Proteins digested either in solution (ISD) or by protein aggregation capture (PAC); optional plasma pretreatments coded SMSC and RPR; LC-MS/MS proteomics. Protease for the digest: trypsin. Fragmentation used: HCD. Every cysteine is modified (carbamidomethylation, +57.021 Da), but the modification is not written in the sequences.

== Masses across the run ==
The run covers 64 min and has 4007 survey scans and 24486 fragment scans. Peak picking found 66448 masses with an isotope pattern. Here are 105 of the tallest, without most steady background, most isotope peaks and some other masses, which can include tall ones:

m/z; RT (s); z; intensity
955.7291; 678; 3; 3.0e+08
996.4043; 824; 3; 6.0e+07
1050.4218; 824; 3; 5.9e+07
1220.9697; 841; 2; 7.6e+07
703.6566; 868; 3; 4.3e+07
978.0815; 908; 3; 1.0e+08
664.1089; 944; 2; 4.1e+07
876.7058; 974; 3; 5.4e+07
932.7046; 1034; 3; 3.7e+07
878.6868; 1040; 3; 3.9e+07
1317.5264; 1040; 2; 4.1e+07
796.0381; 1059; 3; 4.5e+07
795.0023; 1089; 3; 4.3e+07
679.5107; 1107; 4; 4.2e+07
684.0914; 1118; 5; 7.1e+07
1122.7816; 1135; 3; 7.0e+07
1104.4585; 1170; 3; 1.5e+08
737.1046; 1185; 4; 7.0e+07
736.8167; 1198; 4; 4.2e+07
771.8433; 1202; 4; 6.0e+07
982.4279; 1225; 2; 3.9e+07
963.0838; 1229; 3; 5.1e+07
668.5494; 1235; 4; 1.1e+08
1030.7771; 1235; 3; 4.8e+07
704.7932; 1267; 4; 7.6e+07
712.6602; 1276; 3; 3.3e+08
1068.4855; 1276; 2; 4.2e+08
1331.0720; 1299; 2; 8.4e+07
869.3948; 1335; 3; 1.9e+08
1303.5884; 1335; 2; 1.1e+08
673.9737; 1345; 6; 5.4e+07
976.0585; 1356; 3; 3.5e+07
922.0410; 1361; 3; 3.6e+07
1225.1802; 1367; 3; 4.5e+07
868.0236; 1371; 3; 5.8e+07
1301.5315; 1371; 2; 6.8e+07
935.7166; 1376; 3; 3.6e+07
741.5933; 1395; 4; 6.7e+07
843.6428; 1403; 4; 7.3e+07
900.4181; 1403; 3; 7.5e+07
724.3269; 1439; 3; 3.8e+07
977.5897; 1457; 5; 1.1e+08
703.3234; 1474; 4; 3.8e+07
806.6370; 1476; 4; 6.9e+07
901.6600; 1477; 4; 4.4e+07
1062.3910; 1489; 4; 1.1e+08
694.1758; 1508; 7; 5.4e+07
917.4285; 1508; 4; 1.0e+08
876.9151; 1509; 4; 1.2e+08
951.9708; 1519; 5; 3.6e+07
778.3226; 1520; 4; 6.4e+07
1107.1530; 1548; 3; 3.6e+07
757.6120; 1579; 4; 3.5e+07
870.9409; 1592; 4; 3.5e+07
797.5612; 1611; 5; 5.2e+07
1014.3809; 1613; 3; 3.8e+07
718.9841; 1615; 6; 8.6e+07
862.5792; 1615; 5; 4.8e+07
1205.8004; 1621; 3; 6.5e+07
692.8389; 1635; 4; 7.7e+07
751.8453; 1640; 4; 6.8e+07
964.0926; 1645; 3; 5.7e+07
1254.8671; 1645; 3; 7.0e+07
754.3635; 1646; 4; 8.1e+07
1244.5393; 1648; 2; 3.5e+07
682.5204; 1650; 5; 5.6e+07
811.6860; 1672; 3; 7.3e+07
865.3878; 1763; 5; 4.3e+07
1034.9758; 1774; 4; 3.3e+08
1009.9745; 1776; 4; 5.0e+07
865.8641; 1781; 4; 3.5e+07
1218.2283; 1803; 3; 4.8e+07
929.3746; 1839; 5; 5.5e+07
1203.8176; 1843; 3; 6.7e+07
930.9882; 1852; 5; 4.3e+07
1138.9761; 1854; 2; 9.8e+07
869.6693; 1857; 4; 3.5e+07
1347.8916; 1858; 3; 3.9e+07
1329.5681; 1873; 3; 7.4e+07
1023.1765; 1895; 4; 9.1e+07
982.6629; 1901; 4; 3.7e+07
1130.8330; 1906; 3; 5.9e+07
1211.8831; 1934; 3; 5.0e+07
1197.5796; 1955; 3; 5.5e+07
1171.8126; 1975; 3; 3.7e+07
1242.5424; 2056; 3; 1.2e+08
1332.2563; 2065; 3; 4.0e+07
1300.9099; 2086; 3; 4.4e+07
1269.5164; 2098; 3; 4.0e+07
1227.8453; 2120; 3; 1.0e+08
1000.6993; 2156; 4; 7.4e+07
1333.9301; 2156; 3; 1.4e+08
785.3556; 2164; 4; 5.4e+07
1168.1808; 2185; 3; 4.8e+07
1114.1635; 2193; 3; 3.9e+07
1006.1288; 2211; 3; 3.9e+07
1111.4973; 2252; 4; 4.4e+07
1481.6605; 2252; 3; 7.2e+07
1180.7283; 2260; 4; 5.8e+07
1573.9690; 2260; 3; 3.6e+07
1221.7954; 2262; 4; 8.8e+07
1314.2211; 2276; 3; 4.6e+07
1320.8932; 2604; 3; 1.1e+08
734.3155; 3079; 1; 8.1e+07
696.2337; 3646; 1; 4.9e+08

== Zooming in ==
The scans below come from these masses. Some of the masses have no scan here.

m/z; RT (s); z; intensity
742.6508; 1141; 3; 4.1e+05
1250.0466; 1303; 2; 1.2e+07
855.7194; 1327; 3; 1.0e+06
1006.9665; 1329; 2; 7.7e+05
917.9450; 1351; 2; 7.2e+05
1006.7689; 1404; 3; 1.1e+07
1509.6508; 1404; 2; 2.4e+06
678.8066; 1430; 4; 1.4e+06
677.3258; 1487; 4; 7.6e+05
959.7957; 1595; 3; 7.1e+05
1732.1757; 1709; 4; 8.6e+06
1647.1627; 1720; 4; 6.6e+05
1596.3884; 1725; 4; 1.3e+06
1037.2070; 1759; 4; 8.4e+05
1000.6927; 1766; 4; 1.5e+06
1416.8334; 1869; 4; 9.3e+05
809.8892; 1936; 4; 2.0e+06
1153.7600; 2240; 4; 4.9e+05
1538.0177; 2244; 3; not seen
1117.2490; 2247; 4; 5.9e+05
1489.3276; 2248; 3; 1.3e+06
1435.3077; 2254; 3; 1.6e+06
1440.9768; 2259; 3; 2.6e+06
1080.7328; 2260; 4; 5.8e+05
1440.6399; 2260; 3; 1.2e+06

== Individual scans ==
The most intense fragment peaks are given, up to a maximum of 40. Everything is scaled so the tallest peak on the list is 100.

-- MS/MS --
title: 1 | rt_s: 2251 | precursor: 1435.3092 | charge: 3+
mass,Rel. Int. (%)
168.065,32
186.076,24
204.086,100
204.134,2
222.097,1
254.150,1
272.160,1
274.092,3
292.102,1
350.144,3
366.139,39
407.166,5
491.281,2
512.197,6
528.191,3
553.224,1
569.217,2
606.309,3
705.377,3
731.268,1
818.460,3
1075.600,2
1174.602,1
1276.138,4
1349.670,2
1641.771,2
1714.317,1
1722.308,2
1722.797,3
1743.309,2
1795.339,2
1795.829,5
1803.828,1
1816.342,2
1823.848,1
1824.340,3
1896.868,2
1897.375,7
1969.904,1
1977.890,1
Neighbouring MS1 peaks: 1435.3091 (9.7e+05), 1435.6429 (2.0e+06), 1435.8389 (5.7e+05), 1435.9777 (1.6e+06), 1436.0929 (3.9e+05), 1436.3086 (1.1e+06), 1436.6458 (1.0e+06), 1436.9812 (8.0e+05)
Matches:
#1 GLTLQNSQWMNGTVIVDSTVGK, glycosylated (about 1956 Da of glycan, composition uncertain) (strong)
Assignments: 204.134: y2 | 491.281: y5 | 606.309: y6 | 705.377: y7 | 818.460: y8 | 1075.600: y11 | 272.160: b3 | 254.150: b3-H2O | 168.065: HexNAc-2H2O | 186.076: HexNAc-H2O | 204.086: HexNAc | 366.139: HexHexNAc | 512.197: HexHexNAcFuc | 528.191: Hex2HexNAc | 1174.602: Y0^2 | 1276.138: Y1^2

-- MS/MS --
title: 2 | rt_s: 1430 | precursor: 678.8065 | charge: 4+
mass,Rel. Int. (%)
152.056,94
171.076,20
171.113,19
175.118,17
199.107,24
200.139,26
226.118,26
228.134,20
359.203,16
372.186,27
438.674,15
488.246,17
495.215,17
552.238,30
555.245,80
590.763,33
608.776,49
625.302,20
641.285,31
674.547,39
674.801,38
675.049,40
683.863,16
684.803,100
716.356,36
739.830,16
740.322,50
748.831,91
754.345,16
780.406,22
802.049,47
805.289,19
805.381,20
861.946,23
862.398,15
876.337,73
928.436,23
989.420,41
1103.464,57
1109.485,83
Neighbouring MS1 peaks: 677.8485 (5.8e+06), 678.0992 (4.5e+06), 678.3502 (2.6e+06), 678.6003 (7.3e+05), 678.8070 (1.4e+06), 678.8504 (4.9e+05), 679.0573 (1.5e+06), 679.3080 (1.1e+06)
Matches:
#1 KECEEEAINIQSTAPEEEHESPR (very strong)
Assignments: 175.118: y1 | 359.203: y3 | 488.246: y4 | 625.302: y5 | 754.345: y6 | 1109.485: y9 | 555.245: y9^2 | 590.763: y10^2 | 641.285: y11^2 | 684.803: y12^2 | 748.831: y13^2 | 805.381: y14^2 | 862.398: y15^2 | 876.337: b7 | 438.674: b7^2 | 989.420: b8 | 495.215: b8^2 | 1103.464: b9 | 552.238: b9^2 | 608.776: b10^2 | 739.830: y13-H2O^2 | 740.322: y13-NH3^2 | 674.547: p-NH3^4 | 200.139: internal IN-CO | 228.134: internal IN | 674.801: p-NH3^4 M+1 | 675.049: p-NH3^4 M+2

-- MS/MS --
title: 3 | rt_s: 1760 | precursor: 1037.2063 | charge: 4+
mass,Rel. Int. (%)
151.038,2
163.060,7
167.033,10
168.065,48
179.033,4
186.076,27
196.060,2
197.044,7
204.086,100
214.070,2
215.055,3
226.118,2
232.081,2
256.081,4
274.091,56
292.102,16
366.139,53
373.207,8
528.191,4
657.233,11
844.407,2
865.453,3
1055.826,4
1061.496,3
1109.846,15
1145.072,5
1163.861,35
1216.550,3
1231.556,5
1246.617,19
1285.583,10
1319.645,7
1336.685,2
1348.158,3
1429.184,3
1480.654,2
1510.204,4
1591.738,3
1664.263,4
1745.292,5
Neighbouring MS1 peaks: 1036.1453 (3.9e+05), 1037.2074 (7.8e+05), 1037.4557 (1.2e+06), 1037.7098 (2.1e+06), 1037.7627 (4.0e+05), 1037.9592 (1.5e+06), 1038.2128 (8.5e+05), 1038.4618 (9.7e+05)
Matches: unassigned

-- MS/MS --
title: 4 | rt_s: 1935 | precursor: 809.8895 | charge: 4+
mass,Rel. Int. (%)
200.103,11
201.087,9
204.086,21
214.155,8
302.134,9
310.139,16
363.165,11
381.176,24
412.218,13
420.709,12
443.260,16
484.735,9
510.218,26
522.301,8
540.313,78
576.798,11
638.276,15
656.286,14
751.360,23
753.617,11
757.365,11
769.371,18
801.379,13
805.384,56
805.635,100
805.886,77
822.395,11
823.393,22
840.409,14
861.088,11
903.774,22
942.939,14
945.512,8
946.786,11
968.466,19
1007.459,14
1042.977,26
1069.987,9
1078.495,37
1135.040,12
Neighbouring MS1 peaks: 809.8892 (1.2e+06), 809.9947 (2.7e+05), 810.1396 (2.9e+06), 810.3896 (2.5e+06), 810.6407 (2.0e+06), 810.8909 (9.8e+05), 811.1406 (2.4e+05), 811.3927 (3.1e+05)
Matches:
#1 EPTAEQLAQIAAENEEDEHSVNYKPPAQK (strong)
Assignments: 443.260: y4 | 540.313: y5 | 945.512: y8 | 942.939: y16^2 | 1007.459: y17^2 | 1042.977: y18^2 | 1078.495: y19^2 | 1135.040: y20^2 | 823.393: y22^3 | 861.088: y23^3 | 903.774: y24^3 | 946.786: y25^3 | 656.286: b6 | 769.371: b7 | 840.409: b8 | 968.466: b9 | 1069.987: y19-NH3^2 | 310.139: b3-H2O | 381.176: b4-H2O | 510.218: b5-H2O | 638.276: b6-H2O | 751.360: b7-H2O | 822.395: b8-H2O | 805.384: p-H2O^4 | 805.635: p-NH3^4 | 200.103: internal AQ | 201.087: internal AE | 302.134: internal TAE | 805.886: p-NH3^4 M+1

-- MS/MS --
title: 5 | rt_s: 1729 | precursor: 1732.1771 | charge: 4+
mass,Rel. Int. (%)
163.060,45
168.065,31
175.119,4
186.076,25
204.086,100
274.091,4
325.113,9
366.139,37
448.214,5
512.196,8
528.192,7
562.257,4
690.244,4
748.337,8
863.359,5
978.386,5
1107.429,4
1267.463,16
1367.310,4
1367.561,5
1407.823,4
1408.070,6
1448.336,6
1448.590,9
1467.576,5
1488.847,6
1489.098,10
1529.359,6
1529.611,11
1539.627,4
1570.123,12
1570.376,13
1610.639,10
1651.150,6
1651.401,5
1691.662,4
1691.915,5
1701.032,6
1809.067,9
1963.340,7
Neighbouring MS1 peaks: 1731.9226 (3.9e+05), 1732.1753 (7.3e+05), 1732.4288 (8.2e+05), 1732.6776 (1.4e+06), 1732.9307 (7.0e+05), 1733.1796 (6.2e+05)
Matches: not identified

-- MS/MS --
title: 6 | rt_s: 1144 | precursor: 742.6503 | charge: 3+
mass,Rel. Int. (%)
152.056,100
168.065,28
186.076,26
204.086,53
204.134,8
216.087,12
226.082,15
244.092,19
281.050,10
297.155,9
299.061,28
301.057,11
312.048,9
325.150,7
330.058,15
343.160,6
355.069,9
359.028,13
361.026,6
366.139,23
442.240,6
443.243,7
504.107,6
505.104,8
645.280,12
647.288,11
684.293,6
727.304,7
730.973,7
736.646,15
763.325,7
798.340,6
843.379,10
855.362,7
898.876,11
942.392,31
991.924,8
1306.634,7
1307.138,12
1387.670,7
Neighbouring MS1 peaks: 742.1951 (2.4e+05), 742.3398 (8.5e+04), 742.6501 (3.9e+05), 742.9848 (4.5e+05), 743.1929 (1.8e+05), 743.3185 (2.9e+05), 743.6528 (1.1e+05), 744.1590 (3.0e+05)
Matches:
#1 ENVSSNAACPDHTPTPNDDGK (very strong)
Assignments: 204.134: y2 | 645.280: y6 | 843.379: y8 | 647.288: y12^2 | 727.304: y13^2 | 798.340: y15^2 | 855.362: y16^2 | 898.876: y17^2 | 942.392: y18^2 | 991.924: y19^2 | 244.092: b2 | 343.160: b3 | 226.082: b2-H2O | 325.150: b3-H2O | 684.293: b7-H2O | 736.646: p-H2O^3

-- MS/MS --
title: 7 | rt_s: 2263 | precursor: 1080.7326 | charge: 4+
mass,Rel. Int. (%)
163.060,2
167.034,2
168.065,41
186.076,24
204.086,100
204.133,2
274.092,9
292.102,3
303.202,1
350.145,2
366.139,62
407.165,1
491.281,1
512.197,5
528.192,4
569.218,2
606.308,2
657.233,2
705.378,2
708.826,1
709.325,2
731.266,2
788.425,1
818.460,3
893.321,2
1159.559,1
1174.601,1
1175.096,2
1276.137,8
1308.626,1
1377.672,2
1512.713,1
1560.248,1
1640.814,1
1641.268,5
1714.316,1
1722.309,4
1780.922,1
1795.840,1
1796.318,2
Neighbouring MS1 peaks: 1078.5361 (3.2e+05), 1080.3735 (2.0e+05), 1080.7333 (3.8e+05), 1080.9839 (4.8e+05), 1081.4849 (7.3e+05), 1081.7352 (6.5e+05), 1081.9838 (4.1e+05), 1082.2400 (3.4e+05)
Matches:
#1 GLTLQNSQWMNGTVIVDSTVGK with an N-glycan of about 1972 Da, composition not settled (strong)
Assignments: 204.133: y2 | 303.202: y3 | 491.281: y5 | 606.308: y6 | 705.378: y7 | 818.460: y8 | 1159.559: b10 | 1512.713: b14-H2O | 168.065: HexNAc-2H2O | 186.076: HexNAc-H2O | 204.086: HexNAc | 366.139: HexHexNAc | 512.197: HexHexNAcFuc | 528.192: Hex2HexNAc | 1174.601: Y0^2 | 1276.137: Y1^2 | 1377.672: Y2^2 | 1175.096: Y0^2 M+1

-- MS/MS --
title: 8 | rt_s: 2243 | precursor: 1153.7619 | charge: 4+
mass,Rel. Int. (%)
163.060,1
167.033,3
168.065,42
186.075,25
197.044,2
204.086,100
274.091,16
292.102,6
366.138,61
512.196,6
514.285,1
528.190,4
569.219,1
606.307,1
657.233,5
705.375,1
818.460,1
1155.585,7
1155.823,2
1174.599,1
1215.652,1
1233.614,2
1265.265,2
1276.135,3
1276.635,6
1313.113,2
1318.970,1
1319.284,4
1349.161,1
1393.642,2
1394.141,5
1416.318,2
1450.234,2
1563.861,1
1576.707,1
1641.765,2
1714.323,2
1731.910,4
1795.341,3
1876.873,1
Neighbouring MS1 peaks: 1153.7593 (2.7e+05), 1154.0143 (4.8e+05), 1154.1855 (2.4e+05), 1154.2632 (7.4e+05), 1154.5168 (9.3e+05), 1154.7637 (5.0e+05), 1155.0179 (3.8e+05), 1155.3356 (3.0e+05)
Matches: unassigned

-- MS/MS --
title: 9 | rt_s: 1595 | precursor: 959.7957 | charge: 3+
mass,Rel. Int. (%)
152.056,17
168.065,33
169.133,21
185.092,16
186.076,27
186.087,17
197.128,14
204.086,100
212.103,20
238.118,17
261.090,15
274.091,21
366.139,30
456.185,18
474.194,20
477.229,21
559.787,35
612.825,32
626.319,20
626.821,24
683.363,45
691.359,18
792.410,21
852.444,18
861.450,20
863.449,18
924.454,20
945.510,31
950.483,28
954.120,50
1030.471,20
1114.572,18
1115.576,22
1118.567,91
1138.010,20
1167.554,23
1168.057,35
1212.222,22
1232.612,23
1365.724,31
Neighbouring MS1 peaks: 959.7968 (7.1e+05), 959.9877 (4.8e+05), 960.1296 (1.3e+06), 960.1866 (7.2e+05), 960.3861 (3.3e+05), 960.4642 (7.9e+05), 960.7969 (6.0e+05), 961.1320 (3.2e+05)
Matches:
#1 NANSSPVASTTPSASATTNPASATTLDQSK (strong)
Assignments: 477.229: y4 | 691.359: y6 | 792.410: y7 | 863.449: y8 | 950.483: y9 | 1118.567: y11 | 559.787: y11^2 | 1232.612: y12 | 924.454: y19^2 | 186.087: b2 | 474.194: b5 | 1030.471: b11 | 456.185: b5-H2O | 954.120: p-NH3^3

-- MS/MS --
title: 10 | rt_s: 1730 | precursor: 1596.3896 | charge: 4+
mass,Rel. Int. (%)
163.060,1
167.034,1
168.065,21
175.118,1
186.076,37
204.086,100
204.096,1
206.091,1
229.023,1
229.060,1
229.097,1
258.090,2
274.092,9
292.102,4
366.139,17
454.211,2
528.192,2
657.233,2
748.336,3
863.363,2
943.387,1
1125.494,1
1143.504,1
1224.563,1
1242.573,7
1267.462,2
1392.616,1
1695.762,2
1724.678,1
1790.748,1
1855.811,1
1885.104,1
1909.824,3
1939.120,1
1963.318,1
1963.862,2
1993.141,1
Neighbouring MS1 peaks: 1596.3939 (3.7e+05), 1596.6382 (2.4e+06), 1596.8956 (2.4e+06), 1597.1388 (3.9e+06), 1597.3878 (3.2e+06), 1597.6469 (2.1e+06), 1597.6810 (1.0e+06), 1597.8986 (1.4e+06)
Matches: no reliable match

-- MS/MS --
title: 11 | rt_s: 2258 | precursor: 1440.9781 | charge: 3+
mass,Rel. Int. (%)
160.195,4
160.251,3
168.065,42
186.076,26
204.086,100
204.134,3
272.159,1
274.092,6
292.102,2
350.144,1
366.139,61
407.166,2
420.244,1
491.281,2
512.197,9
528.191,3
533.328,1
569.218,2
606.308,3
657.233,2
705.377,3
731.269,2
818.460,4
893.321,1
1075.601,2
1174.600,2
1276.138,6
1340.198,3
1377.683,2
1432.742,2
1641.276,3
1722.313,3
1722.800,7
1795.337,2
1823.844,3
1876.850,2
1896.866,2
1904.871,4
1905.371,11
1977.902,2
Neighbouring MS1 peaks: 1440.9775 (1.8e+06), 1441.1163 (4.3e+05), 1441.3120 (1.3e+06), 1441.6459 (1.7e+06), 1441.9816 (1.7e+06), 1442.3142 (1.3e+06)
Matches:
#1 GLTLQNSQWMNGTVIVDSTVGK, glycosylated (about 1972 Da of glycan, composition uncertain), taking the precursor as the M+1 isotope peak (strong)
Assignments: 204.134: y2 | 491.281: y5 | 606.308: y6 | 705.377: y7 | 818.460: y8 | 1075.601: y11 | 272.159: b3 | 168.065: HexNAc-2H2O | 186.076: HexNAc-H2O | 204.086: HexNAc | 366.139: HexHexNAc | 512.197: HexHexNAcFuc | 528.191: Hex2HexNAc | 1174.600: Y0^2 | 1276.138: Y1^2 | 1377.683: Y2^2

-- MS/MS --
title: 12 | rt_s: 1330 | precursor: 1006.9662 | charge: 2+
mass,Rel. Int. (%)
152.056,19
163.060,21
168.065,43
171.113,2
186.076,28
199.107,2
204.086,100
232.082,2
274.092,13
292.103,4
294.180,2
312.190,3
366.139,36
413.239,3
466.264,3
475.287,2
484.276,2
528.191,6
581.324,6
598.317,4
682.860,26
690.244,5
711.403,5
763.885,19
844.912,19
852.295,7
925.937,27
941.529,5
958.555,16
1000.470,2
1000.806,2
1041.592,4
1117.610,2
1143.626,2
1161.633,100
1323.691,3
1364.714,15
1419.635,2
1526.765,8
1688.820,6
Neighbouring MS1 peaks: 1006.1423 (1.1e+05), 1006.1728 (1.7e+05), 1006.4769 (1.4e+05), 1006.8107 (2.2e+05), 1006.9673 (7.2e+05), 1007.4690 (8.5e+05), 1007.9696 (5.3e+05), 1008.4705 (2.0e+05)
Matches:
#1 TPLTANITK carrying about 1054 Da of N-glycan of unsettled composition (strong)
Assignments: 475.287: y4 | 199.107: b2 | 312.190: b3 | 413.239: b4 | 484.276: b5 | 598.317: b6 | 711.403: b7 | 294.180: b3-H2O | 466.264: b5-H2O | 171.113: a2 | 168.065: HexNAc-2H2O | 186.076: HexNAc-H2O | 204.086: HexNAc | 366.139: HexHexNAc | 528.191: Hex2HexNAc | 581.324: Y1^2 | 682.860: Y2^2 | 763.885: Y3^2 | 844.912: Y4^2 | 925.937: Y5^2 | 958.555: Y0 | 1161.633: Y1 | 1364.714: Y2 | 1526.765: Y3 | 1688.820: Y4

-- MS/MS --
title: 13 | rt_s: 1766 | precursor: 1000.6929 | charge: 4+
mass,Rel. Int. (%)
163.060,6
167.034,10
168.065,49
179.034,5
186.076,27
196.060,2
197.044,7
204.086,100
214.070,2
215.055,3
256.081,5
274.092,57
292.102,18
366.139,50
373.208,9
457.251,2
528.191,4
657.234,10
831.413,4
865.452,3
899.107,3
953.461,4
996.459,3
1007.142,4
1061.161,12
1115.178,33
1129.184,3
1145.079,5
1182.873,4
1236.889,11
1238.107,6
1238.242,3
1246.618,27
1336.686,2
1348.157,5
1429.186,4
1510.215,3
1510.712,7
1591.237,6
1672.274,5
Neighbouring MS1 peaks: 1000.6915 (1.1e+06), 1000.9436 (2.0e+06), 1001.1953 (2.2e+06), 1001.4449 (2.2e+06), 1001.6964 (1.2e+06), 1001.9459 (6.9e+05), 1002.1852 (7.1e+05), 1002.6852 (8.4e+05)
Matches: unknown

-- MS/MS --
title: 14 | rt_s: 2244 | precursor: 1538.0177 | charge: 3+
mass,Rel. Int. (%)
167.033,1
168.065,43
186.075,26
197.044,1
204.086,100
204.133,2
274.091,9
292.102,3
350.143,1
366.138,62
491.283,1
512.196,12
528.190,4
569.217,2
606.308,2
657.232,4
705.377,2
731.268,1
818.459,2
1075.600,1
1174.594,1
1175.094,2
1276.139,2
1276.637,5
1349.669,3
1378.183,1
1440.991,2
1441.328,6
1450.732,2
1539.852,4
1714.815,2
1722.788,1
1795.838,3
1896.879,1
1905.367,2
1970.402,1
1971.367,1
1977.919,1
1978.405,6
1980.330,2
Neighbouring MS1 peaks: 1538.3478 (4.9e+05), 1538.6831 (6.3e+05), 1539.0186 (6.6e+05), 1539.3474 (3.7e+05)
Matches:
#1 GLTLQNSQWMN[Glycan:HexNAc5Hex5Fuc1NeuAc1]GTVIVDSTVGK with an M+1 precursor (strong)
Assignments: 204.133: y2 | 491.283: y5 | 606.308: y6 | 705.377: y7 | 818.459: y8 | 1075.600: y11 | 168.065: HexNAc-2H2O | 186.075: HexNAc-H2O | 204.086: HexNAc | 274.091: NeuAc-H2O | 292.102: NeuAc | 366.138: HexHexNAc | 512.196: HexHexNAcFuc | 528.190: Hex2HexNAc | 657.232: HexHexNAcNeuAc | 1174.594: Y0^2 | 1276.139: Y1^2 | 1175.094: Y0^2 M+1 | 1276.637: Y1^2 M+1

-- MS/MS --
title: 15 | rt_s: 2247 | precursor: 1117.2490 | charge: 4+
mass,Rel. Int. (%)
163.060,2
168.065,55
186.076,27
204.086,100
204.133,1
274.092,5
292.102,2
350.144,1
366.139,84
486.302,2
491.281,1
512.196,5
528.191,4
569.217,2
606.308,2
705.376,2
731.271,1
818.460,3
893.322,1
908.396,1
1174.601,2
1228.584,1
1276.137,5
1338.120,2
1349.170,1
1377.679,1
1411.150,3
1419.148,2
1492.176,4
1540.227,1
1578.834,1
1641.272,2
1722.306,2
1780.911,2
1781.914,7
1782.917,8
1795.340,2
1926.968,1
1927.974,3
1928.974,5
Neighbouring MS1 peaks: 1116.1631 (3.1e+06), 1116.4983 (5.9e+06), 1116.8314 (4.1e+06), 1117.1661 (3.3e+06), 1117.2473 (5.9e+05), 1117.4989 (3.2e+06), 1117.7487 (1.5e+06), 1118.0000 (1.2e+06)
Matches:
#1 GLTLQNSQWMNGTVIVDSTVGK, glycosylated (about 2118 Da of glycan, composition uncertain) (strong)
Assignments: 204.133: y2 | 491.281: y5 | 606.308: y6 | 705.376: y7 | 818.460: y8 | 168.065: HexNAc-2H2O | 186.076: HexNAc-H2O | 204.086: HexNAc | 366.139: HexHexNAc | 512.196: HexHexNAcFuc | 528.191: Hex2HexNAc | 1174.601: Y0^2 | 1276.137: Y1^2 | 1349.170: Y1+Fuc^2 | 1377.679: Y2^2

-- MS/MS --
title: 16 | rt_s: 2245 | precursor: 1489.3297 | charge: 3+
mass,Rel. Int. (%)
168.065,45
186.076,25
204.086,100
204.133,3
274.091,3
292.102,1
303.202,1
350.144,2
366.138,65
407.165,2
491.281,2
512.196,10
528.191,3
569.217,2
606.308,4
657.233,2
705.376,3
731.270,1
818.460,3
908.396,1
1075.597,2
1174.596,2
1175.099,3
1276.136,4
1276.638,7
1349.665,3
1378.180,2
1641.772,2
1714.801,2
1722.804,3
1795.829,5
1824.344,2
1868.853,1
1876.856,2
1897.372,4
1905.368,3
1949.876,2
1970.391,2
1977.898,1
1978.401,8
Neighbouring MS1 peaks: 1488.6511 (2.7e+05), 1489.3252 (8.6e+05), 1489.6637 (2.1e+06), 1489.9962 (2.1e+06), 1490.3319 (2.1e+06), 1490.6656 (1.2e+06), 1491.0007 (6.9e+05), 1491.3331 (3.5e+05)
Matches:
#1 GLTLQNSQWMNGTVIVDSTVGK with an N-glycan of about 2118 Da, composition not settled (strong)
Assignments: 204.133: y2 | 303.202: y3 | 491.281: y5 | 606.308: y6 | 705.376: y7 | 818.460: y8 | 1075.597: y11 | 168.065: HexNAc-2H2O | 186.076: HexNAc-H2O | 204.086: HexNAc | 366.138: HexHexNAc | 512.196: HexHexNAcFuc | 528.191: Hex2HexNAc | 1174.596: Y0^2 | 1276.136: Y1^2 | 1175.099: Y0^2 M+1 | 1276.638: Y1^2 M+1

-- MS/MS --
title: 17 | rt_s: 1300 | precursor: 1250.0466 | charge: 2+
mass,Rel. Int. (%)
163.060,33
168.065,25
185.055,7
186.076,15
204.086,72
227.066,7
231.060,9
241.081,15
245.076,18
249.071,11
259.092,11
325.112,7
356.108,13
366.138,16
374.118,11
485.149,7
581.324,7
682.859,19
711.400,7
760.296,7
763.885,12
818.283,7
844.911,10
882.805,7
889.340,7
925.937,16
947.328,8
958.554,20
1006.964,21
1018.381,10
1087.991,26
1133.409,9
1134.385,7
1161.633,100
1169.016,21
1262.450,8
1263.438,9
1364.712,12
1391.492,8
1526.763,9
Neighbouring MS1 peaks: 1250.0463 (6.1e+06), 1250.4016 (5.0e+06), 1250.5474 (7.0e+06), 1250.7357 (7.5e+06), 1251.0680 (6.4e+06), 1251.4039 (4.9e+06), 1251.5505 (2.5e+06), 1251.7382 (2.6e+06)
Matches: not identified

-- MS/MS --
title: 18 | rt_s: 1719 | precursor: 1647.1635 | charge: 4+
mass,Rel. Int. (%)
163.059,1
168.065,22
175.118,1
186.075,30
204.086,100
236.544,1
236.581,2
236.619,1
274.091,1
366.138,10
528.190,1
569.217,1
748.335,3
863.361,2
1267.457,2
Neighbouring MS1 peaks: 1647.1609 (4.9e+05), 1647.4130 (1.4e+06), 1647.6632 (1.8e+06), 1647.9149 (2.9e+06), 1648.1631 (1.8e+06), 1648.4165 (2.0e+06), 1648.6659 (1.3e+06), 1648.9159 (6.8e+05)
Matches: no reliable match

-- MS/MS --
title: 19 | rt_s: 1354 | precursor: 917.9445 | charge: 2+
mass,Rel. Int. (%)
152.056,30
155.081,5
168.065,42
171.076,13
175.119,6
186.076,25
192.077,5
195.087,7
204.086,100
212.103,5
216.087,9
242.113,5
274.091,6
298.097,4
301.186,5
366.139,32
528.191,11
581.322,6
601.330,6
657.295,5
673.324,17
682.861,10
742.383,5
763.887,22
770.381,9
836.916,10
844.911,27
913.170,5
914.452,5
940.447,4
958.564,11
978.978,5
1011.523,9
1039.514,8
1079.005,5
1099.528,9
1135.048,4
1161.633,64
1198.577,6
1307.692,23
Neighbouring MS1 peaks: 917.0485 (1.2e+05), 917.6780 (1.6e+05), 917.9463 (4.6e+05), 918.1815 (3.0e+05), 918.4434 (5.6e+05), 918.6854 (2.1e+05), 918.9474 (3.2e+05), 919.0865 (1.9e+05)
Matches: unknown

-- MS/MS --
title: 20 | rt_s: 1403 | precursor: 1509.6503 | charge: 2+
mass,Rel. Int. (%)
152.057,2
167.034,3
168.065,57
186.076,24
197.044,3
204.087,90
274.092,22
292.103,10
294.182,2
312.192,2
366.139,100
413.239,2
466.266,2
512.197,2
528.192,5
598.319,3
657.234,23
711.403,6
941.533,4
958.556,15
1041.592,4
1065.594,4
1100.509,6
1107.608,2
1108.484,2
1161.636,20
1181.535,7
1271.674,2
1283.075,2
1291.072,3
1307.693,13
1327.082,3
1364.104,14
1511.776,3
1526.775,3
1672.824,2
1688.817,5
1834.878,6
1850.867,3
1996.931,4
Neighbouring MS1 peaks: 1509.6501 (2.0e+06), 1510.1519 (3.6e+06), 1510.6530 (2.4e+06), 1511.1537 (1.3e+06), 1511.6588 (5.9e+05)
Matches:
#1 TPLTAN[Glycan:HexNAc4Hex5Fuc1NeuAc1]ITK (strong)
Assignments: 312.192: b3 | 413.239: b4 | 598.319: b6 | 711.403: b7 | 294.182: b3-H2O | 466.266: b5-H2O | 168.065: HexNAc-2H2O | 186.076: HexNAc-H2O | 204.087: HexNAc | 274.092: NeuAc-H2O | 292.103: NeuAc | 366.139: HexHexNAc | 512.197: HexHexNAcFuc | 528.192: Hex2HexNAc | 657.234: HexHexNAcNeuAc | 958.556: Y0 | 1161.636: Y1 | 1307.693: Y1+Fuc | 1526.775: Y3 | 1688.817: Y4 | 1850.867: Y5

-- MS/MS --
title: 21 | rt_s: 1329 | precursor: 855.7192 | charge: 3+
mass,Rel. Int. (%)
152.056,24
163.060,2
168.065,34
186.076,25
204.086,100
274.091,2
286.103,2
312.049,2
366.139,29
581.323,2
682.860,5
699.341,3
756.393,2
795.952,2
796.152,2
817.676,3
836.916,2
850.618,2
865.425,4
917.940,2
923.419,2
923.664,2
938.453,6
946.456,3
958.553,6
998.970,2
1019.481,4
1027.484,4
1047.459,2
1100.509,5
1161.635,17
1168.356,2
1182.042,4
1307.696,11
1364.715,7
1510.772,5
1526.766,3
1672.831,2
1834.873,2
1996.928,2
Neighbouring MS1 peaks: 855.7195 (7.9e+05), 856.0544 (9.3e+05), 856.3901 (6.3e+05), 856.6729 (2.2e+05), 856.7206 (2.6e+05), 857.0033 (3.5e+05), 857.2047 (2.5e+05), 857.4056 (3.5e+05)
Matches: unidentified

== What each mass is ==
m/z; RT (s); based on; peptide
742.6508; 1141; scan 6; ENVSSNAACPDHTPTPNDDGK
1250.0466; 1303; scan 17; unassigned
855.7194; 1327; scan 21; unassigned
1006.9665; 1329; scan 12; TPLTANITK with an N-glycan of about 1054 Da, composition not settled
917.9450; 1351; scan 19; unassigned
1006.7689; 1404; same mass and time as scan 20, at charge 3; TPLTAN[Glycan:HexNAc4Hex5Fuc1NeuAc1]ITK
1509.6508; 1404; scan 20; TPLTAN[Glycan:HexNAc4Hex5Fuc1NeuAc1]ITK
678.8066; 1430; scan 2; KECEEEAINIQSTAPEEEHESPR
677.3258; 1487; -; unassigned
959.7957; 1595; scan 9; NANSSPVASTTPSASATTNPASATTLDQSK
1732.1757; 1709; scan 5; unassigned
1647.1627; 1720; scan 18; unassigned
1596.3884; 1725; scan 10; unassigned
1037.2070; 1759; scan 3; unassigned
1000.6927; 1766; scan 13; unassigned
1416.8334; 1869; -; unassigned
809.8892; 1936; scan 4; EPTAEQLAQIAAENEEDEHSVNYKPPAQK
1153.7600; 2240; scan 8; unassigned
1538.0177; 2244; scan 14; GLTLQNSQWMN[Glycan:HexNAc5Hex5Fuc1NeuAc1]GTVIVDSTVGK with an M+1 precursor
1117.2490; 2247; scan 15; GLTLQNSQWMNGTVIVDSTVGK with an N-glycan of about 2118 Da, composition not settled
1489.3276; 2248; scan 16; GLTLQNSQWMNGTVIVDSTVGK with an N-glycan of about 2118 Da, composition not settled
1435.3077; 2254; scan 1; GLTLQNSQWMNGTVIVDSTVGK plus an N-glycan near 1956 Da; its composition is open
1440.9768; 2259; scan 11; GLTLQNSQWMNGTVIVDSTVGK carrying about 1972 Da of N-glycan of unsettled composition, taking the precursor as the M+1 isotope peak
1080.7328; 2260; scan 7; GLTLQNSQWMNGTVIVDSTVGK carrying about 1972 Da of N-glycan of unsettled composition
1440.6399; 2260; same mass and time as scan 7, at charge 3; GLTLQNSQWMNGTVIVDSTVGK plus an N-glycan near 1972 Da; its composition is open